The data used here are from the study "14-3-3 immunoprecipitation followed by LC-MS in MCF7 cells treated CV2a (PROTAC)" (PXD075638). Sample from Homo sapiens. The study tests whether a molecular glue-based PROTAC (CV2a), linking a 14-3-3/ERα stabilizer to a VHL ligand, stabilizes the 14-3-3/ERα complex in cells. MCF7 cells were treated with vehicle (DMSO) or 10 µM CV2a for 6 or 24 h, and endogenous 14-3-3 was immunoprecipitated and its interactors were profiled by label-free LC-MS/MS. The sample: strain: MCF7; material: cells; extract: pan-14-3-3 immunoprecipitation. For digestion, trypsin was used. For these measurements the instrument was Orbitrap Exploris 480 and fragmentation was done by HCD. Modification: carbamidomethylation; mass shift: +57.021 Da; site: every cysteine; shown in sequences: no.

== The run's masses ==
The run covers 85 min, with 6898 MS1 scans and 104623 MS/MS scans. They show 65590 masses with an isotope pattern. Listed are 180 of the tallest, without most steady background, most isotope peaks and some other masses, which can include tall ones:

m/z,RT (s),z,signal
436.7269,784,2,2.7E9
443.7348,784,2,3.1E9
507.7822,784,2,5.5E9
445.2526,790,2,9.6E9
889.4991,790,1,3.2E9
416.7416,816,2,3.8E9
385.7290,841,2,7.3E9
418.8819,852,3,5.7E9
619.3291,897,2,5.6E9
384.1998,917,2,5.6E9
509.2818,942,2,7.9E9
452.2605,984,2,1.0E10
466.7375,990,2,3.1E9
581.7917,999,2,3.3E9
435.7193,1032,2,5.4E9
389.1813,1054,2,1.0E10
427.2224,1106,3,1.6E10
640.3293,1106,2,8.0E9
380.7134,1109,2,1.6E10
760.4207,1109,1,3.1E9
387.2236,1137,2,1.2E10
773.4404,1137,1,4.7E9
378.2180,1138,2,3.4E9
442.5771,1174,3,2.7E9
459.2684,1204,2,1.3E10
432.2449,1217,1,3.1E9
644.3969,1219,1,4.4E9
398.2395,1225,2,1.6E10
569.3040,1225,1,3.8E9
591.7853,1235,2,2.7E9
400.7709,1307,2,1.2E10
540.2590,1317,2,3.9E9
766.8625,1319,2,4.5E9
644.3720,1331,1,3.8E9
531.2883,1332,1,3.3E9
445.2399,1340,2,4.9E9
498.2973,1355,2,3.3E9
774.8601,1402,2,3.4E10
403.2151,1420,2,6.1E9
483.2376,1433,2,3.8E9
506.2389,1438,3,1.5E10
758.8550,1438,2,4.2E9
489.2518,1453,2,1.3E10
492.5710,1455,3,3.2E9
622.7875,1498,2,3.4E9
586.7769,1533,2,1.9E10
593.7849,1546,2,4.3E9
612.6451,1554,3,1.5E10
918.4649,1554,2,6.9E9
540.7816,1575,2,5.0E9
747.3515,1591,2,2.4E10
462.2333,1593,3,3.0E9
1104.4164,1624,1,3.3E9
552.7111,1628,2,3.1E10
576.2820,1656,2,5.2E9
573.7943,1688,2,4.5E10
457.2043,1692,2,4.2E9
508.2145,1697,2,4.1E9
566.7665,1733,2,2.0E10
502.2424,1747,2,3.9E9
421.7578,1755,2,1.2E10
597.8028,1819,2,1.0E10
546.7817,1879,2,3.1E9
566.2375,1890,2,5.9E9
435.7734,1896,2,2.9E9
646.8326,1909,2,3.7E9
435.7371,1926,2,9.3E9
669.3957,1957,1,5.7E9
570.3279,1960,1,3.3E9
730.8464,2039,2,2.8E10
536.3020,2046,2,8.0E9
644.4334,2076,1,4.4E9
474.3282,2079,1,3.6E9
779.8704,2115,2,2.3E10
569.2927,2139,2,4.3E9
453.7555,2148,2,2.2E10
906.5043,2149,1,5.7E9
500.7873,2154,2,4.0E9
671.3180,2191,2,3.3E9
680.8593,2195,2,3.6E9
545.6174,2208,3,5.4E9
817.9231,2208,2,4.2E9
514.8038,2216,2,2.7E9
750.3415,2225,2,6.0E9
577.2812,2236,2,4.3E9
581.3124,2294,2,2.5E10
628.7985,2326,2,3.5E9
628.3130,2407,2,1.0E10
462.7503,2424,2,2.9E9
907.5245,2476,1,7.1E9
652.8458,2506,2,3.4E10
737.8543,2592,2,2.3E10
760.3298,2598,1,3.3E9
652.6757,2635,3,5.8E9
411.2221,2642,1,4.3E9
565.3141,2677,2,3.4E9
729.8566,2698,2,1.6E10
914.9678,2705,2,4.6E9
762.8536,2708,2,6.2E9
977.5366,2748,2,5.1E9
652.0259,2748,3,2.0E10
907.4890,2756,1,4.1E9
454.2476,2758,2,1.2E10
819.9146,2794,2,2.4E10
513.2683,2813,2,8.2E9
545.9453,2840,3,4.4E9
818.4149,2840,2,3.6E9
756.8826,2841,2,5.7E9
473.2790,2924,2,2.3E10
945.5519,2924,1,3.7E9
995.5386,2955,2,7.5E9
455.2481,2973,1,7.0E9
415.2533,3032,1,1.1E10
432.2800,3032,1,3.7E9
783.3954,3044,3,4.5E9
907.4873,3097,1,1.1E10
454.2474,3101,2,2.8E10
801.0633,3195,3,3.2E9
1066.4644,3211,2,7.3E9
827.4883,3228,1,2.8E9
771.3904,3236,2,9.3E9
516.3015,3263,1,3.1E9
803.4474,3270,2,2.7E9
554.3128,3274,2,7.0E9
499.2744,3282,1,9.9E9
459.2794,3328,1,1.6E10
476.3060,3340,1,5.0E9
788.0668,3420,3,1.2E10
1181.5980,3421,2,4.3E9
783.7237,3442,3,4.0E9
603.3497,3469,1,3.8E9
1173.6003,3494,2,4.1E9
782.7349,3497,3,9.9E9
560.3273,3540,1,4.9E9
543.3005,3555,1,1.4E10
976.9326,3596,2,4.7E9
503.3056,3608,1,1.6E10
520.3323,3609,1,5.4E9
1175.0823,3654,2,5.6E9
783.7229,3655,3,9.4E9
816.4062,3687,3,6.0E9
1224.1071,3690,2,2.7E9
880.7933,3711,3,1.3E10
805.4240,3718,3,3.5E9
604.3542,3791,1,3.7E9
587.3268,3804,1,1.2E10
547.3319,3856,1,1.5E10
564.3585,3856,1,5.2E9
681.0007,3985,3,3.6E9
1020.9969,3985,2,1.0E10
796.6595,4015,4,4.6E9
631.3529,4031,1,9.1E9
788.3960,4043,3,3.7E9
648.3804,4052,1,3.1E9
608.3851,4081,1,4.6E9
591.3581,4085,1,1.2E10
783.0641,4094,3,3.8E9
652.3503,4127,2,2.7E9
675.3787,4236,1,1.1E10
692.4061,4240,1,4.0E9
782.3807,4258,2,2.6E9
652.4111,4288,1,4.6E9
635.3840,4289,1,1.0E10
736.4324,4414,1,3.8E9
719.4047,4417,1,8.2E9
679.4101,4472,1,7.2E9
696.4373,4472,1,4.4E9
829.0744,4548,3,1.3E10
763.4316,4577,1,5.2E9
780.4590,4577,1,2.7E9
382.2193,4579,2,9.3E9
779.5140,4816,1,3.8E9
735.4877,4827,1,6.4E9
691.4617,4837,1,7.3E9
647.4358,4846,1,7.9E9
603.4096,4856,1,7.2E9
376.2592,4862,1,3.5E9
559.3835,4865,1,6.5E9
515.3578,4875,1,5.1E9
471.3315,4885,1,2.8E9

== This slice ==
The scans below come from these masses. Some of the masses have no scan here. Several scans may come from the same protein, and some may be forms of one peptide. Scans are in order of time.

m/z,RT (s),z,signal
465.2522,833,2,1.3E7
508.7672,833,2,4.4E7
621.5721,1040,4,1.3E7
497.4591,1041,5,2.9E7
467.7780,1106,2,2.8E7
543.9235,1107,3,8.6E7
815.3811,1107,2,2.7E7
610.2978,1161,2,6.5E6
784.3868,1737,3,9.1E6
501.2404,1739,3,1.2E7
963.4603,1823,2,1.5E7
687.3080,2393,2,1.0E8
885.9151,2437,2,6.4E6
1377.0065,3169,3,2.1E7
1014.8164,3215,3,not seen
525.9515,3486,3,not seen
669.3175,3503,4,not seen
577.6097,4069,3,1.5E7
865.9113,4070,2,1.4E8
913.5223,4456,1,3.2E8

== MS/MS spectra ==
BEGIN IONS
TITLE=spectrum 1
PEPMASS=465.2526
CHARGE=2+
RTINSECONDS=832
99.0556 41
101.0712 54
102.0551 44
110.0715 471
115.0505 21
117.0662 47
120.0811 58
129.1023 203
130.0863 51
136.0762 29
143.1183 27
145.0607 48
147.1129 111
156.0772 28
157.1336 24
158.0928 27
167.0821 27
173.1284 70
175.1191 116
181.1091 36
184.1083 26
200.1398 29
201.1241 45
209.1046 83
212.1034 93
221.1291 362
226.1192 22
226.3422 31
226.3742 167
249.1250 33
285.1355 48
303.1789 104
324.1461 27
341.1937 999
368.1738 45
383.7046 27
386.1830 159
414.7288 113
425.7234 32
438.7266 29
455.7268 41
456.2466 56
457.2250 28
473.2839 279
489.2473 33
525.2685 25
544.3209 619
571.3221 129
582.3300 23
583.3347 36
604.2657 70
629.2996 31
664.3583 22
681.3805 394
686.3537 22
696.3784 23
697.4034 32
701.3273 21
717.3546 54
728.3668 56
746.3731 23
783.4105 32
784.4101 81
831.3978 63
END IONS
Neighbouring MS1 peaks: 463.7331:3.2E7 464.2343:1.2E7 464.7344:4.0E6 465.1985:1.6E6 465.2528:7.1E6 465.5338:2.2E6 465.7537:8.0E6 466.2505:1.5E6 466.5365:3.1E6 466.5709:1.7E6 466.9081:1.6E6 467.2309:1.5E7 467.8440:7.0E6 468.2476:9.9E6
Proposed sequence: TFHAGQLR
Certainty: 0.98
From: Serine/threonine-protein kinase MARK2 (MARK2, Q7KZI7)
Identified fragments: 175.1191 (y1 +R) | 473.2839 (y4 +GQL) | 544.3209 (y5 +A) | 681.3805 (y6 +H) | 341.1937 (y6^2+) | 414.7288 (y7^2+ +F) | 249.1250 (b2 +TF) | 386.1830 (b3 +H) | 457.2250 (b4 +A) | 158.0928 (y1-NH3) | 664.3583 (y6-NH3) | 368.1738 (b3-H2O) | 221.1291 (a2) | 456.2466 (precursor-H2O^2+) | 181.1091 (internal-HA-CO) | 209.1046 (internal-HA) | 285.1355 (internal-FH) | 101.0712 (Imm-Q) | 110.0715 (Imm-H) | 120.0811 (Imm-F)

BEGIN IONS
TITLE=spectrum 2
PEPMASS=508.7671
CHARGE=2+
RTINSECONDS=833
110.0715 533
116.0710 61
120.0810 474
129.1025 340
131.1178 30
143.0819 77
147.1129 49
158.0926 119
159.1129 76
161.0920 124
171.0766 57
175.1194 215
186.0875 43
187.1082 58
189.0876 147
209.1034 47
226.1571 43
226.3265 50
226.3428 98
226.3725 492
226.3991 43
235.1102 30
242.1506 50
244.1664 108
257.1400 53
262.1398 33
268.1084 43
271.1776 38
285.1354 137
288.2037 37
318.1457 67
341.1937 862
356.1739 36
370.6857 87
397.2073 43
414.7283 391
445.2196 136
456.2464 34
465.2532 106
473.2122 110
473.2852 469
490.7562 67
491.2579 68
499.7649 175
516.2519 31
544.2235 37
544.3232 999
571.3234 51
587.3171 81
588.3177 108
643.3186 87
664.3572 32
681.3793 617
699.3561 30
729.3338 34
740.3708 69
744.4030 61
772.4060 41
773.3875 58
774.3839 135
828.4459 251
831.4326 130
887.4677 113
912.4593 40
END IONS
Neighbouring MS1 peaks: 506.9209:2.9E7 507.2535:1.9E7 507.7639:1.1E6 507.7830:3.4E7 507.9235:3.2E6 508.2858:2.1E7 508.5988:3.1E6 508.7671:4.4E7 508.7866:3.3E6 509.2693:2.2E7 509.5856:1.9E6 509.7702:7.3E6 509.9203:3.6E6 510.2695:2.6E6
Against scan 1, this peptide measures about 87.03 Da heavier. The two peak together, so the shorter may have broken off the longer in the ion source. Recurring here: that scan's y1, y4, y5, y6, y6^2+ and y7^2+. Shifted by that mass: scan 1's b3 to 473.2122 (b4 here).
Proposed sequence: STFHAGQLR
Certainty: 0.99
From: Serine/threonine-protein kinase MARK2 (MARK2, Q7KZI7)
Identified fragments: 175.1194 (y1 +R) | 288.2037 (y2 +L) | 473.2852 (y4 +GQ) | 544.3232 (y5 +A) | 681.3793 (y6 +H) | 341.1937 (y6^2+) | 828.4459 (y7 +F) | 414.7283 (y7^2+) | 465.2532 (y8^2+ +T) | 189.0876 (b2 +ST) | 473.2122 (b4 +FH) | 729.3338 (b7 +AGQ) | 158.0926 (y1-NH3) | 271.1776 (y2-NH3) | 664.3572 (y6-NH3) | 456.2464 (y8-H2O^2+) | 171.0766 (b2-H2O) | 318.1457 (b3-H2O) | 161.0920 (a2) | 445.2196 (a4) | 499.7649 (precursor-H2O^2+) | 186.0875 (internal-GQ) | 209.1034 (internal-HA) | 242.1506 (internal-QL) | 257.1400 (internal-FH-CO) | 285.1354 (internal-FH) | 356.1739 (internal-FHA) | 110.0715 (Imm-H) | 120.0810 (Imm-F)

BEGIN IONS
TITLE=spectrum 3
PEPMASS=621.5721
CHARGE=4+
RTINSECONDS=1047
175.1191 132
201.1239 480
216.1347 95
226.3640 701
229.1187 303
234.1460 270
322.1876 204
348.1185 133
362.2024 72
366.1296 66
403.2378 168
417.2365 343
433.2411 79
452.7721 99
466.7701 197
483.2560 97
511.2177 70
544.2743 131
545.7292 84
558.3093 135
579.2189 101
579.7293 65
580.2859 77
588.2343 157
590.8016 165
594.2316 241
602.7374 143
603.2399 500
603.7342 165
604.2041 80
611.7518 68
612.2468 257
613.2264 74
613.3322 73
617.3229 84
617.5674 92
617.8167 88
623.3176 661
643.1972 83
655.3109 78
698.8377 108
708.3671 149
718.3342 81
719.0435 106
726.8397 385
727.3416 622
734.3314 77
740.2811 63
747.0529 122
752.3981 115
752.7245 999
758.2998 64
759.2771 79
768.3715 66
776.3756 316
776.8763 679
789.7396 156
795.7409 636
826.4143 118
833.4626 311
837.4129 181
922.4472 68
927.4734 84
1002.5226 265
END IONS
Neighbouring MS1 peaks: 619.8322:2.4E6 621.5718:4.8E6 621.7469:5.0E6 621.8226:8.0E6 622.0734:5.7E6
Proposed sequence: VETLRPHVVGSGGNDKEKEEFR
Certainty: 0.90
From: Serine/threonine-protein kinase MARK2 (MARK2, Q7KZI7)
Identified fragments: 175.1191 (y1 +R) | 322.1876 (y2 +F) | 708.3671 (y5 +KEE) | 837.4129 (y6 +E) | 483.2560 (y7^2+ +K) | 726.8397 (y13^2+) | 776.3756 (y14^2+ +V) | 229.1187 (b2 +VE) | 833.4626 (b7) | 417.2365 (b7^2+) | 466.7701 (b8^2+ +V) | 718.3342 (y13-NH3^2+) | 201.1239 (a2) | 727.3416 (y13^2+ isotope)

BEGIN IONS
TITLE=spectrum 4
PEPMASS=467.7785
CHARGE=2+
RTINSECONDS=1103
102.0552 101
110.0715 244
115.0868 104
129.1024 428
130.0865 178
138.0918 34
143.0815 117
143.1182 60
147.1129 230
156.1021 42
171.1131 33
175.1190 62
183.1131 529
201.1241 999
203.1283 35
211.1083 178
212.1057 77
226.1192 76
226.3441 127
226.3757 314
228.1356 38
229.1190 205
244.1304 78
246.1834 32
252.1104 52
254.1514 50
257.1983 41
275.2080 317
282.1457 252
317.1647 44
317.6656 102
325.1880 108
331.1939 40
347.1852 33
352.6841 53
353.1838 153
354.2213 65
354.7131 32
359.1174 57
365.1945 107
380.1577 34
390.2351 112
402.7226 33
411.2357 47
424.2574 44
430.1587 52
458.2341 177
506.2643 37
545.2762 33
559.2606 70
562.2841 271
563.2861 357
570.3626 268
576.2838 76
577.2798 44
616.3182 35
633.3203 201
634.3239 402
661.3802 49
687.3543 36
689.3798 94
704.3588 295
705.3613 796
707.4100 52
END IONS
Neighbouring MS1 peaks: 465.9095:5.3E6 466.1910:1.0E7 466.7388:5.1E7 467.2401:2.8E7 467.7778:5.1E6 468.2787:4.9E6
Proposed sequence: LNHPNIVK
Certainty: 0.99
From: Serine/threonine-protein kinase MARK2 (MARK2, Q7KZI7) (or a close relative)
Identified fragments: 147.1129 (y1 +K) | 246.1834 (y2 +V) | 570.3626 (y5 +PNI) | 707.4100 (y6 +H) | 411.2357 (y7^2+ +N) | 228.1356 (b2 +LN) | 365.1945 (b3 +H) | 576.2838 (b5 +PN) | 689.3798 (b6 +I) | 129.1024 (y1-H2O) | 130.0865 (y1-NH3) | 402.7226 (y7-NH3^2+) | 211.1083 (b2-NH3) | 347.1852 (b3-H2O) | 559.2606 (b5-NH3) | 661.3802 (a6) | 110.0715 (Imm-H)

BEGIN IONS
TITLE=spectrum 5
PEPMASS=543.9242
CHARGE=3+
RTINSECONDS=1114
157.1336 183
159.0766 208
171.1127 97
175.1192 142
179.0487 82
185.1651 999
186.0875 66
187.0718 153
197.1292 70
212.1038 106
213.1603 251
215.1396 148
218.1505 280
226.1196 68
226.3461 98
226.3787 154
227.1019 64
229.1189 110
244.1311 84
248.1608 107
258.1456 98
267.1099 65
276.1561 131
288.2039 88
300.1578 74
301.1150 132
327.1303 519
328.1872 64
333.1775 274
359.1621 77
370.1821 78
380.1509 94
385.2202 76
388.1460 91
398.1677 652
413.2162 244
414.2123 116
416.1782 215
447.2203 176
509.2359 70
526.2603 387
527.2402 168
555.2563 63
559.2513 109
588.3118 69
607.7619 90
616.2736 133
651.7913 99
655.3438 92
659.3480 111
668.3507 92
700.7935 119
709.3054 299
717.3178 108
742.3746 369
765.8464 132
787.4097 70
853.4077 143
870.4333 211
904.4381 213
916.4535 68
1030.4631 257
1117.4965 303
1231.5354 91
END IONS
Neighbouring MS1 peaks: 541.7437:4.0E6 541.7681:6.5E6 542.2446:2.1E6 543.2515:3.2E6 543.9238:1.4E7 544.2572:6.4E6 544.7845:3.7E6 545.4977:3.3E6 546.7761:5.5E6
Proposed sequence: VLDANSCQSELHEK
Certainty: 0.99
From: Serine/threonine-protein kinase MARK2 (MARK2, Q7KZI7)
Identified fragments: 276.1561 (y2 +EK) | 413.2162 (y3 +H) | 655.3438 (y5 +EL) | 742.3746 (y6 +S) | 870.4333 (y7 +Q) | 1030.4631 (y8 +C) | 1117.4965 (y9 +S) | 559.2513 (y9^2+) | 1231.5354 (y10 +N) | 616.2736 (y10^2+) | 651.7913 (y11^2+ +A) | 709.3054 (y12^2+ +D) | 765.8464 (y13^2+ +L) | 213.1603 (b2 +VL) | 328.1872 (b3 +D) | 258.1456 (y2-H2O) | 853.4077 (y7-NH3) | 607.7619 (y10-NH3^2+) | 700.7935 (y12-NH3^2+) | 185.1651 (a2) | 300.1578 (internal-LDA) | 301.1150 (internal-DAN) | 388.1460 (internal-DANS) | 509.2359 (internal-ELHE)

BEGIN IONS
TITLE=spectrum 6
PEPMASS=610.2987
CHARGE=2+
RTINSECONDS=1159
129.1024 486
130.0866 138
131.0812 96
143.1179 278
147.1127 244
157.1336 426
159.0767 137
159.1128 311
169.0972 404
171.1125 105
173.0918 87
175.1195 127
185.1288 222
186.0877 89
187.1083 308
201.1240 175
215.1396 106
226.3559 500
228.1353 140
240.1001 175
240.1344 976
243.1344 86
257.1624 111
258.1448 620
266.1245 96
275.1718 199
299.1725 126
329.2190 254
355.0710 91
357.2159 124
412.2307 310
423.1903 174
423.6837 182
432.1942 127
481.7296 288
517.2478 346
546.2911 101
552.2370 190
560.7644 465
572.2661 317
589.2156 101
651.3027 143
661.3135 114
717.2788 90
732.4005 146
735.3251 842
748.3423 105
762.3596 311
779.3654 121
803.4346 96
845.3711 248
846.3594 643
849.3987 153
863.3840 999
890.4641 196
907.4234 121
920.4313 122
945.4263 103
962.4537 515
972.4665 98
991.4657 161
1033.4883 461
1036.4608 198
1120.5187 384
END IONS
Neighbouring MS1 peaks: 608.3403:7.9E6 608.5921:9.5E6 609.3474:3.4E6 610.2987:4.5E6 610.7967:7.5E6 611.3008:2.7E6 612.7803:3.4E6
Proposed sequence: VSAVQYCHQK
Certainty: 0.99
From: Serine/threonine-protein kinase MARK2 (MARK2, Q7KZI7) (or a close relative)
Identified fragments: 147.1127 (y1 +K) | 275.1718 (y2 +Q) | 412.2307 (y3 +H) | 572.2661 (y4 +C) | 735.3251 (y5 +Y) | 863.3840 (y6 +Q) | 432.1942 (y6^2+) | 962.4537 (y7 +V) | 481.7296 (y7^2+) | 1033.4883 (y8 +A) | 517.2478 (y8^2+) | 1120.5187 (y9 +S) | 560.7644 (y9^2+) | 187.1083 (b2 +VS) | 258.1448 (b3 +A) | 357.2159 (b4 +V) | 945.4263 (b8) | 129.1024 (y1-H2O) | 130.0866 (y1-NH3) | 257.1624 (y2-H2O) | 846.3594 (y6-NH3) | 423.6837 (y6-NH3^2+) | 169.0972 (b2-H2O) | 240.1344 (b3-H2O) | 159.1128 (a2) | 329.2190 (a4) | 131.0812 (internal-SA-CO) | 143.1179 (internal-AV-CO) | 159.0767 (internal-SA) | 171.1125 (internal-AV) | 228.1353 (internal-VQ) | 266.1245 (internal-HQ) | 299.1725 (internal-AVQ) | 589.2156 (internal-QYCH)

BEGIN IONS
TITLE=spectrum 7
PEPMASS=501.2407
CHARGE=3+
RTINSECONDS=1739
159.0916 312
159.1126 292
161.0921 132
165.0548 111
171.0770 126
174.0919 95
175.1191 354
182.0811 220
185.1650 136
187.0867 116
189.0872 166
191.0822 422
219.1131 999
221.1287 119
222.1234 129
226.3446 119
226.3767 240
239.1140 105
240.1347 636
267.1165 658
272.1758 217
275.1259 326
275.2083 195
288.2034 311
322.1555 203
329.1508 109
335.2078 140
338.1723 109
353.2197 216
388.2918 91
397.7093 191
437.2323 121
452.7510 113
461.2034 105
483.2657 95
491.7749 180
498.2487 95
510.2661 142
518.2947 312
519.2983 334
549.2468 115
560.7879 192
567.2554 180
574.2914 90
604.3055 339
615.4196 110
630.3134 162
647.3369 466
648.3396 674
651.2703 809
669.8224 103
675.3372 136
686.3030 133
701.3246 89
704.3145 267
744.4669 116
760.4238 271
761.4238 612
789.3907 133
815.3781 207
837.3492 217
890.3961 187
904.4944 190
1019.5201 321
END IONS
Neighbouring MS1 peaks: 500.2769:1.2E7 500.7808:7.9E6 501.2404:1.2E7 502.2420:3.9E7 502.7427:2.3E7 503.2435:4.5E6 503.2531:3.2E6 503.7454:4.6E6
Proposed sequence: YMSTDCENLLKK
Certainty: 0.99
From: Serine/threonine-protein kinase MARK2 (MARK2, Q7KZI7) (or a close relative)
Identified fragments: 275.2083 (y2 +KK) | 388.2918 (y3 +L) | 615.4196 (y5 +NL) | 744.4669 (y6 +E) | 904.4944 (y7 +C) | 452.7510 (y7^2+) | 1019.5201 (y8 +D) | 510.2661 (y8^2+) | 560.7879 (y9^2+ +T) | 604.3055 (y10^2+ +S) | 669.8224 (y11^2+ +M) | 267.1165 (a2)

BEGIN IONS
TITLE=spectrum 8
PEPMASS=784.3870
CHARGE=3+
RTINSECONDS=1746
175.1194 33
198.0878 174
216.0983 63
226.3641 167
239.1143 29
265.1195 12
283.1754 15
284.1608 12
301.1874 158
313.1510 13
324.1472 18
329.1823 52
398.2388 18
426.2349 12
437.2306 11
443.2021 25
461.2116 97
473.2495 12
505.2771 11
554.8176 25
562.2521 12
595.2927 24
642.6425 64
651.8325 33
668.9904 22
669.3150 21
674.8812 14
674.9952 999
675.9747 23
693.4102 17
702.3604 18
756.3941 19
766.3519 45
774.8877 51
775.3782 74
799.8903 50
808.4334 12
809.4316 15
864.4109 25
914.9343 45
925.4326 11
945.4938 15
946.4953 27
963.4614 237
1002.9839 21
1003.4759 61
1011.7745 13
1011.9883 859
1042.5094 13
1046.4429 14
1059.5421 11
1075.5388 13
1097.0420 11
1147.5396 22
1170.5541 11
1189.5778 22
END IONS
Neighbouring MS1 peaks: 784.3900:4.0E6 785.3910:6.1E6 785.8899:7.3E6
Proposed sequence: ASGLPPTESNCEVPRPSTAPQR
Certainty: 0.99
From: Serine/threonine-protein kinase MARK2 (MARK2, Q7KZI7)
Identified fragments: 175.1194 (y1 +R) | 756.3941 (y7) | 505.2771 (y9^2+ +PR) | 554.8176 (y10^2+ +V) | 799.8903 (y14^2+) | 864.4109 (y15^2+ +E) | 914.9343 (y16^2+ +T) | 963.4614 (y17^2+ +P) | 1011.9883 (y18^2+ +P) | 1097.0420 (y20^2+ +GL) | 216.0983 (b3 +ASG) | 329.1823 (b4 +L) | 426.2349 (b5 +P) | 1002.9839 (y18-H2O^2+) | 1003.4759 (y18-NH3^2+) | 198.0878 (b3-H2O) | 301.1874 (a4) | 398.2388 (a5)

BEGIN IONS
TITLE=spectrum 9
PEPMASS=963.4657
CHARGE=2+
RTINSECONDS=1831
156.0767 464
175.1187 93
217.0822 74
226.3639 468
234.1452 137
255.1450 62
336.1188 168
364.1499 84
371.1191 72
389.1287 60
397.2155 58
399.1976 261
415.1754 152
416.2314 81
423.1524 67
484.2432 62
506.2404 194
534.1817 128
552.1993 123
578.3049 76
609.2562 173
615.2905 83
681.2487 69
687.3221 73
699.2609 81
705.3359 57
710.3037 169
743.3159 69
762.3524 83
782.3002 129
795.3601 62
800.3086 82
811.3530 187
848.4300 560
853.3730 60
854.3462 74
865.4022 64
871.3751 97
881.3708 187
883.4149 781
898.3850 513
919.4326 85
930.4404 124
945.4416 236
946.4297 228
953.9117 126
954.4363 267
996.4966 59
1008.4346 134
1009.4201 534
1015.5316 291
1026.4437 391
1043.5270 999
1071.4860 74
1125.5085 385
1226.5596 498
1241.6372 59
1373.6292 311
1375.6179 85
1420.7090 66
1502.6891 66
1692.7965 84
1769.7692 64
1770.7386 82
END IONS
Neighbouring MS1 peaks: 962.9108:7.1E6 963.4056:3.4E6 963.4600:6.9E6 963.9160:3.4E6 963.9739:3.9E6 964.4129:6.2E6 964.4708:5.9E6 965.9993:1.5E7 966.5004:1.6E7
Proposed sequence: RFSDQAGPAIPTSNSYSK
Certainty: 0.90
From: a variant or close relative of Serine/threonine-protein kinase MARK2 (MARK2, Q7KZI7)
Identified fragments: 234.1452 (y2 +SK) | 397.2155 (y3 +Y) | 484.2432 (y4 +S) | 883.4149 (y8) | 996.4966 (y9 +I) | 1420.7090 (y14) | 506.2404 (b4) | 705.3359 (b6 +QA) | 762.3524 (b7 +G) | 930.4404 (b9 +PA) | 1043.5270 (b10 +I) | 1241.6372 (b12 +PT) | 1692.7965 (b16) | 865.4022 (y8-H2O) | 687.3221 (b6-H2O) | 1015.5316 (a10)

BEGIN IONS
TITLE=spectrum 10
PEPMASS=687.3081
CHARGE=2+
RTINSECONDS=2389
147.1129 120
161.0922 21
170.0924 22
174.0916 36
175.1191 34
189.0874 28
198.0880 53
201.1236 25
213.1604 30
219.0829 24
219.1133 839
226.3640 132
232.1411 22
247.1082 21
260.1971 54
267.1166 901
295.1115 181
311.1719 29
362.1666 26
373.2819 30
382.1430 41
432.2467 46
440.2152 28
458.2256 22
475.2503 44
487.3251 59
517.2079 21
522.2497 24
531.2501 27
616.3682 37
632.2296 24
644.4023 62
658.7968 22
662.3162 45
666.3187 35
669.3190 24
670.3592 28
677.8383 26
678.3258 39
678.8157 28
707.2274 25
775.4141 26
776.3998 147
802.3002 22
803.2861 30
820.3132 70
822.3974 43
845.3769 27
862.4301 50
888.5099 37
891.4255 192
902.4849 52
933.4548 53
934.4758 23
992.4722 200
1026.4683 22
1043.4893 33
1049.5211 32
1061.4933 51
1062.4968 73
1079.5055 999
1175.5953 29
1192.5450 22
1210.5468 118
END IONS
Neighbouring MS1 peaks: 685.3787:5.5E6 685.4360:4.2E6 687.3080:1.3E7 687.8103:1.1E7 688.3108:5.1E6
Against scan 7, the neutral mass is about 128.10 Da lighter. Moved by the same mass: that scan's y2 to 147.1129 (y1 here), y3 to 260.1971 (y2 here), y5 to 487.3251 (y4 here), y6 to 616.3682 (y5 here), y7 to 776.3998 (y6 here).
Proposed sequence: YMSTDCENLLK
Certainty: 0.99
From: Serine/threonine-protein kinase MARK2 (MARK2, Q7KZI7) (or a close relative)
Identified fragments: 147.1129 (y1 +K) | 260.1971 (y2 +L) | 373.2819 (y3 +L) | 487.3251 (y4 +N) | 616.3682 (y5 +E) | 776.3998 (y6 +C) | 891.4255 (y7 +D) | 992.4722 (y8 +T) | 1079.5055 (y9 +S) | 1210.5468 (y10 +M) | 295.1115 (b2 +YM) | 382.1430 (b3 +S) | 1061.4933 (y9-H2O) | 531.2501 (y9-H2O^2+) | 1192.5450 (y10-H2O) | 267.1166 (a2) | 161.0922 (internal-ST-CO) | 189.0874 (internal-ST) | 517.2079 (internal-CENL)

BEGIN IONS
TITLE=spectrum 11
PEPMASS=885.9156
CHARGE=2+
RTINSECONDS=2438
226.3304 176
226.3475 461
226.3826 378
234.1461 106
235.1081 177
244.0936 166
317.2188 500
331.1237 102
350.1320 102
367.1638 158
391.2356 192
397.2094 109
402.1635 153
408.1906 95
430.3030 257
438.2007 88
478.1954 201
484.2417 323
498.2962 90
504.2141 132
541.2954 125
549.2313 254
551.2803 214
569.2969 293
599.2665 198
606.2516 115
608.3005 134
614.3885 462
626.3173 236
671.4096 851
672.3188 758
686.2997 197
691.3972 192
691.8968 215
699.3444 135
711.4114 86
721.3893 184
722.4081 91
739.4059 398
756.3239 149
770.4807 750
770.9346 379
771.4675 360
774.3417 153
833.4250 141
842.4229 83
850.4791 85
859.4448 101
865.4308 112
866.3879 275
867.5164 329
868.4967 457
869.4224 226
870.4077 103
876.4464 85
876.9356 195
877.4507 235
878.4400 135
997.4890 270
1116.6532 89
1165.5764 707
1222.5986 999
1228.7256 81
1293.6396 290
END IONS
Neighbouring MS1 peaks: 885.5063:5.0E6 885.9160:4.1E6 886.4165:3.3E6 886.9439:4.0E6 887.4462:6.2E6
Compared with scan 9, the neutral mass is about 155.10 Da lighter. Recurring here: scan 9's y2, y3 and y4.
Proposed sequence: FSDQAGPAIPTSN[Deamidated]SYSK
Certainty: 0.99
From: a variant or close relative of Serine/threonine-protein kinase MARK2 (MARK2, Q7KZI7)
Identified fragments: 234.1461 (y2 +SK) | 397.2094 (y3 +Y) | 484.2417 (y4 +S) | 599.2665 (y5 +N[Deamidated]) | 686.2997 (y6 +S) | 997.4890 (y9 +IPT) | 1165.5764 (y11 +PA) | 1222.5986 (y12 +G) | 1293.6396 (y13 +A) | 235.1081 (b2 +FS) | 350.1320 (b3 +D) | 478.1954 (b4 +Q) | 549.2313 (b5 +A) | 606.2516 (b6 +G) | 774.3417 (b8 +PA) | 866.3879 (y8-H2O) | 756.3239 (b8-H2O) | 869.4224 (b9-H2O) | 870.4077 (b9-NH3) | 331.1237 (internal-SDQ) | 402.1635 (internal-SDQA)

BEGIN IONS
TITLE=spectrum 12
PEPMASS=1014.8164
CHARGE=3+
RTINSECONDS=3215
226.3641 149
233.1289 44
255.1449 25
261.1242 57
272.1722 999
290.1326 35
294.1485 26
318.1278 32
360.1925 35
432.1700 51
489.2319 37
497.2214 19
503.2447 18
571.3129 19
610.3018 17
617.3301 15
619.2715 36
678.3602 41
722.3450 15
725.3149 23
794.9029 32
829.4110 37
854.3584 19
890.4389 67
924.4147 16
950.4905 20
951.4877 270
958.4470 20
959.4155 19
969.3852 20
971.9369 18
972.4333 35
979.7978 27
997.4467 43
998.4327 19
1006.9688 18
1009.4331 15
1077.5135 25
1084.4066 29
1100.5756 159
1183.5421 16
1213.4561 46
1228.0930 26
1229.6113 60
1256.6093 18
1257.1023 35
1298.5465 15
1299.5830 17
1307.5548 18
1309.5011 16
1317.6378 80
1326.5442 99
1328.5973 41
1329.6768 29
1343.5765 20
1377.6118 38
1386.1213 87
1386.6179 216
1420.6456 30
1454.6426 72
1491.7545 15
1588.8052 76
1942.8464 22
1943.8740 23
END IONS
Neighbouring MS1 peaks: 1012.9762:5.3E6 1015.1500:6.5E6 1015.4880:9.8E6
Proposed sequence: WMNVGHEDDELKPYVEPLPDYKDPR
Certainty: 0.99
From: Serine/threonine-protein kinase MARK2 (MARK2, Q7KZI7)
Identified fragments: 272.1722 (y2 +PR) | 678.3602 (y5 +YKD) | 890.4389 (y7 +PD) | 1100.5756 (y9 +PL) | 1229.6113 (y10 +E) | 1491.7545 (y12 +YV) | 1588.8052 (y13 +P) | 794.9029 (y13^2+) | 1228.0930 (y20^2+) | 1256.6093 (y21^2+ +G) | 318.1278 (b2 +WM) | 432.1700 (b3 +N) | 725.3149 (b6 +VGH) | 854.3584 (b7 +E) | 969.3852 (b8 +D) | 1084.4066 (b9 +D) | 1213.4561 (b10 +E) | 1326.5442 (b11 +L) | 1454.6426 (b12 +K) | 1942.8464 (b16) | 971.9369 (b16^2+) | 1328.5973 (b22^2+) | 1386.1213 (b23^2+ +D) | 255.1449 (y2-NH3) | 1309.5011 (b11-NH3) | 1377.6118 (b23-NH3^2+) | 290.1326 (a2) | 1298.5465 (a11) | 233.1289 (internal-PY-CO) | 261.1242 (internal-PY) | 360.1925 (internal-PYV) | 489.2319 (internal-PYVE) | 619.2715 (internal-PDYKD) | 972.4333 (b16^2+ isotope) | 1257.1023 (y21^2+ isotope) | 1386.6179 (b23^2+ isotope)

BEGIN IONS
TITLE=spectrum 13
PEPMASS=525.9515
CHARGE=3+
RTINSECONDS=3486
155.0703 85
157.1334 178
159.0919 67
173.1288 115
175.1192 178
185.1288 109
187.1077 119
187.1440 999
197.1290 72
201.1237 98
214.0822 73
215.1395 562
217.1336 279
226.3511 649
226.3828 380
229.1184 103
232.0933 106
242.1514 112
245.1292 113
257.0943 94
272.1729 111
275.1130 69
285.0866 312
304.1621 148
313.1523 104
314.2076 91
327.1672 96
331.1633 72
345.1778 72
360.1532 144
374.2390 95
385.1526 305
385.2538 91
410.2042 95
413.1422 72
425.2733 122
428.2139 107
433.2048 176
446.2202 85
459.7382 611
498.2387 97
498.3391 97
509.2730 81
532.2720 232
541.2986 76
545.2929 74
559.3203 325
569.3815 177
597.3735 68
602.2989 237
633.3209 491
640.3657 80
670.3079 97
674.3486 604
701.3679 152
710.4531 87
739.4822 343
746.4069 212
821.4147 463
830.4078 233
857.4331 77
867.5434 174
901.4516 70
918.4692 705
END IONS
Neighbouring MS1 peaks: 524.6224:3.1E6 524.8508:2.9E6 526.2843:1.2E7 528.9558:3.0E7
Proposed sequence: TLVSGSLPFDGQNLK
Certainty: 0.99
From: Serine/threonine-protein kinase MARK2 (MARK2, Q7KZI7) (or a close relative)
Identified fragments: 374.2390 (y3 +NLK) | 559.3203 (y5 +GQ) | 674.3486 (y6 +D) | 821.4147 (y7 +F) | 918.4692 (y8 +P) | 459.7382 (y8^2+) | 215.1395 (b2 +TL) | 314.2076 (b3 +V) | 545.2929 (b6 +SGS) | 197.1290 (b2-H2O) | 640.3657 (b7-H2O) | 187.1440 (a2) | 214.0822 (internal-SGS-H2O) | 232.0933 (internal-SGS) | 331.1633 (internal-VSGS) | 345.1778 (internal-SGSL) | 360.1532 (internal-PFD)

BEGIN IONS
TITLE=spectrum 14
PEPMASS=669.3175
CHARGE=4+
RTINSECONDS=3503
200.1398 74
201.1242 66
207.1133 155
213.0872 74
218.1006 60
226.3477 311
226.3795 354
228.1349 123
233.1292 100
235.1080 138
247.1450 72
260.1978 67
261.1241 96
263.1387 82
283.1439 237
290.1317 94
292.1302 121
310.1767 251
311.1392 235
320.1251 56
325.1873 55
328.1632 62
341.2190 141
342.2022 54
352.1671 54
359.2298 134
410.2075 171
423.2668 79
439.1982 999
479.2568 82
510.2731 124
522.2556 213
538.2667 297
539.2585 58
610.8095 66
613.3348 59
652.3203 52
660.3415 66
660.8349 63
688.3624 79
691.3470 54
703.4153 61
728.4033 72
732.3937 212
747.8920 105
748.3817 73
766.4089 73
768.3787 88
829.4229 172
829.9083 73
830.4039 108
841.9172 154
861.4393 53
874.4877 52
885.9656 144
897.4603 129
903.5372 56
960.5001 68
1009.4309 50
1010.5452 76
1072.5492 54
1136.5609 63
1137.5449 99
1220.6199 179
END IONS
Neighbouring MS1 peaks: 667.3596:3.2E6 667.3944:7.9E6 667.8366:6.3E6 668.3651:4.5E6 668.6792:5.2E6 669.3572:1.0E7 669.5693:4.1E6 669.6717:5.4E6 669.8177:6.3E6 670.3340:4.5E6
Against scan 12, the neutral mass is about 368.19 Da lighter. Shifted by that mass: scan 12's y5 to 310.1767 (y2 here), y7 to 522.2556 (y4 here), y9 to 732.3937 (y6 here), y10 to 861.4393 (y7 here), y13 to 1220.6199 (y10 here).
Proposed sequence: WMNVGHEDDELKPYVEPLPDYK
Certainty: 0.90
From: Serine/threonine-protein kinase MARK2 (MARK2, Q7KZI7)
Identified fragments: 310.1767 (y2 +YK) | 522.2556 (y4 +PD) | 732.3937 (y6 +PL) | 861.4393 (y7 +E) | 960.5001 (y8 +V) | 1220.6199 (y10 +PY) | 610.8095 (y10^2+) | 290.1317 (a2)

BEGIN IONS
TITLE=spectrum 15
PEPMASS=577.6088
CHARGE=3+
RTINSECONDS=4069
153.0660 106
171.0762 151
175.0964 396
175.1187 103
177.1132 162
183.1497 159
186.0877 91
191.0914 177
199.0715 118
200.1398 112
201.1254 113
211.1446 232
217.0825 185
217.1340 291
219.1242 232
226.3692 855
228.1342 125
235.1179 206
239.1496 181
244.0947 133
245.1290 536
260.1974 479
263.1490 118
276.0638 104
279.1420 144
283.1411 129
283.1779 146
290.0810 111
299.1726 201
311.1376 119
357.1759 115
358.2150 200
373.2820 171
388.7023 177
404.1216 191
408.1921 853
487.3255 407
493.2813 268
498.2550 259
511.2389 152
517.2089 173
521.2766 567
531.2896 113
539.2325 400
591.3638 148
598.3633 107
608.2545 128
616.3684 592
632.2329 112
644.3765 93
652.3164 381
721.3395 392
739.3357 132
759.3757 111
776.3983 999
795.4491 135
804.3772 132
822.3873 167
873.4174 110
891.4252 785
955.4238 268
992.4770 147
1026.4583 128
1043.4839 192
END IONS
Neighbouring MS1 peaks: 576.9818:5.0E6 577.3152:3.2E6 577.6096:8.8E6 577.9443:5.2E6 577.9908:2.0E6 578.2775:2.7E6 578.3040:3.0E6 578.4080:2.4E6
Relative to scan 10, this peptide measures about 357.20 Da heavier. Recurring here: that scan's y2, y3, y4, y5, y6, y7 and y8. Moved by the same mass: scan 10's b2 to 652.3164 (b5 here).
Proposed sequence: IPFYMSTDCENLLK
Certainty: 0.98
From: Serine/threonine-protein kinase MARK2 (MARK2, Q7KZI7) (or a close relative)
Identified fragments: 260.1974 (y2 +LK) | 373.2820 (y3 +L) | 487.3255 (y4 +N) | 616.3684 (y5 +E) | 776.3983 (y6 +C) | 388.7023 (y6^2+) | 891.4252 (y7 +D) | 992.4770 (y8 +T) | 211.1446 (b2 +IP) | 358.2150 (b3 +F) | 521.2766 (b4 +Y) | 652.3164 (b5 +M) | 955.4238 (b8 +STD) | 759.3757 (y6-NH3) | 873.4174 (y7-H2O) | 721.3395 (b6-H2O) | 822.3873 (b7-H2O) | 183.1497 (a2) | 493.2813 (a4) | 199.0715 (internal-TD-H2O) | 200.1398 (internal-NL-CO) | 217.0825 (internal-TD) | 217.1340 (internal-PF-CO) | 228.1342 (internal-NL) | 244.0947 (internal-EN) | 245.1290 (internal-PF) | 276.0638 (internal-DC) | 290.0810 (internal-CE) | 311.1376 (internal-FY) | 357.1759 (internal-ENL) | 404.1216 (internal-CEN) | 408.1921 (internal-PFY) | 517.2089 (internal-CENL) | 539.2325 (internal-PFYM)

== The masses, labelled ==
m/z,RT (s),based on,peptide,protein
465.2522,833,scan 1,TFHAGQLR,MARK2
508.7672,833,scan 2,STFHAGQLR,MARK2
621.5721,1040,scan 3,VETLRPHVVGSGGNDKEKEEFR,MARK2
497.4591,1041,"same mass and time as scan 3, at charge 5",VETLRPHVVGSGGNDKEKEEFR,MARK2
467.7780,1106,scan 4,LNHPNIVK,MARK2 (or a close relative)
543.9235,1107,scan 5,VLDANSCQSELHEK,MARK2
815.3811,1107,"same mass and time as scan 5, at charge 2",VLDANSCQSELHEK,MARK2
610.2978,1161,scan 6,VSAVQYCHQK,MARK2 (or a close relative)
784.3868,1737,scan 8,ASGLPPTESNCEVPRPSTAPQR,MARK2
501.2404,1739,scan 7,YMSTDCENLLKK,MARK2 (or a close relative)
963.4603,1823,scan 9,RFSDQAGPAIPTSNSYSK,a variant or close relative of MARK2
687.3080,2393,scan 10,YMSTDCENLLK,MARK2 (or a close relative)
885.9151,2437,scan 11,FSDQAGPAIPTSN[Deamidated]SYSK,a variant or close relative of MARK2
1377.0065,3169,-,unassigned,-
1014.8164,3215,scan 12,WMNVGHEDDELKPYVEPLPDYKDPR,MARK2
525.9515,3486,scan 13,TLVSGSLPFDGQNLK,MARK2 (or a close relative)
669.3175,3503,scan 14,WMNVGHEDDELKPYVEPLPDYK,MARK2
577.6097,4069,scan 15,IPFYMSTDCENLLK,MARK2 (or a close relative)
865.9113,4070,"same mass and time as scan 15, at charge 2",IPFYMSTDCENLLK,MARK2 (or a close relative)
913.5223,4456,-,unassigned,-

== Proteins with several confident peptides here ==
- Scans 1, 2, 3, 4, 5, 6, 7, 8, 9, 10, 11, 12, 13, 14 and 15: 15 peptides of Serine/threonine-protein kinase MARK2 (MARK2, Q7KZI7) or of its close relatives.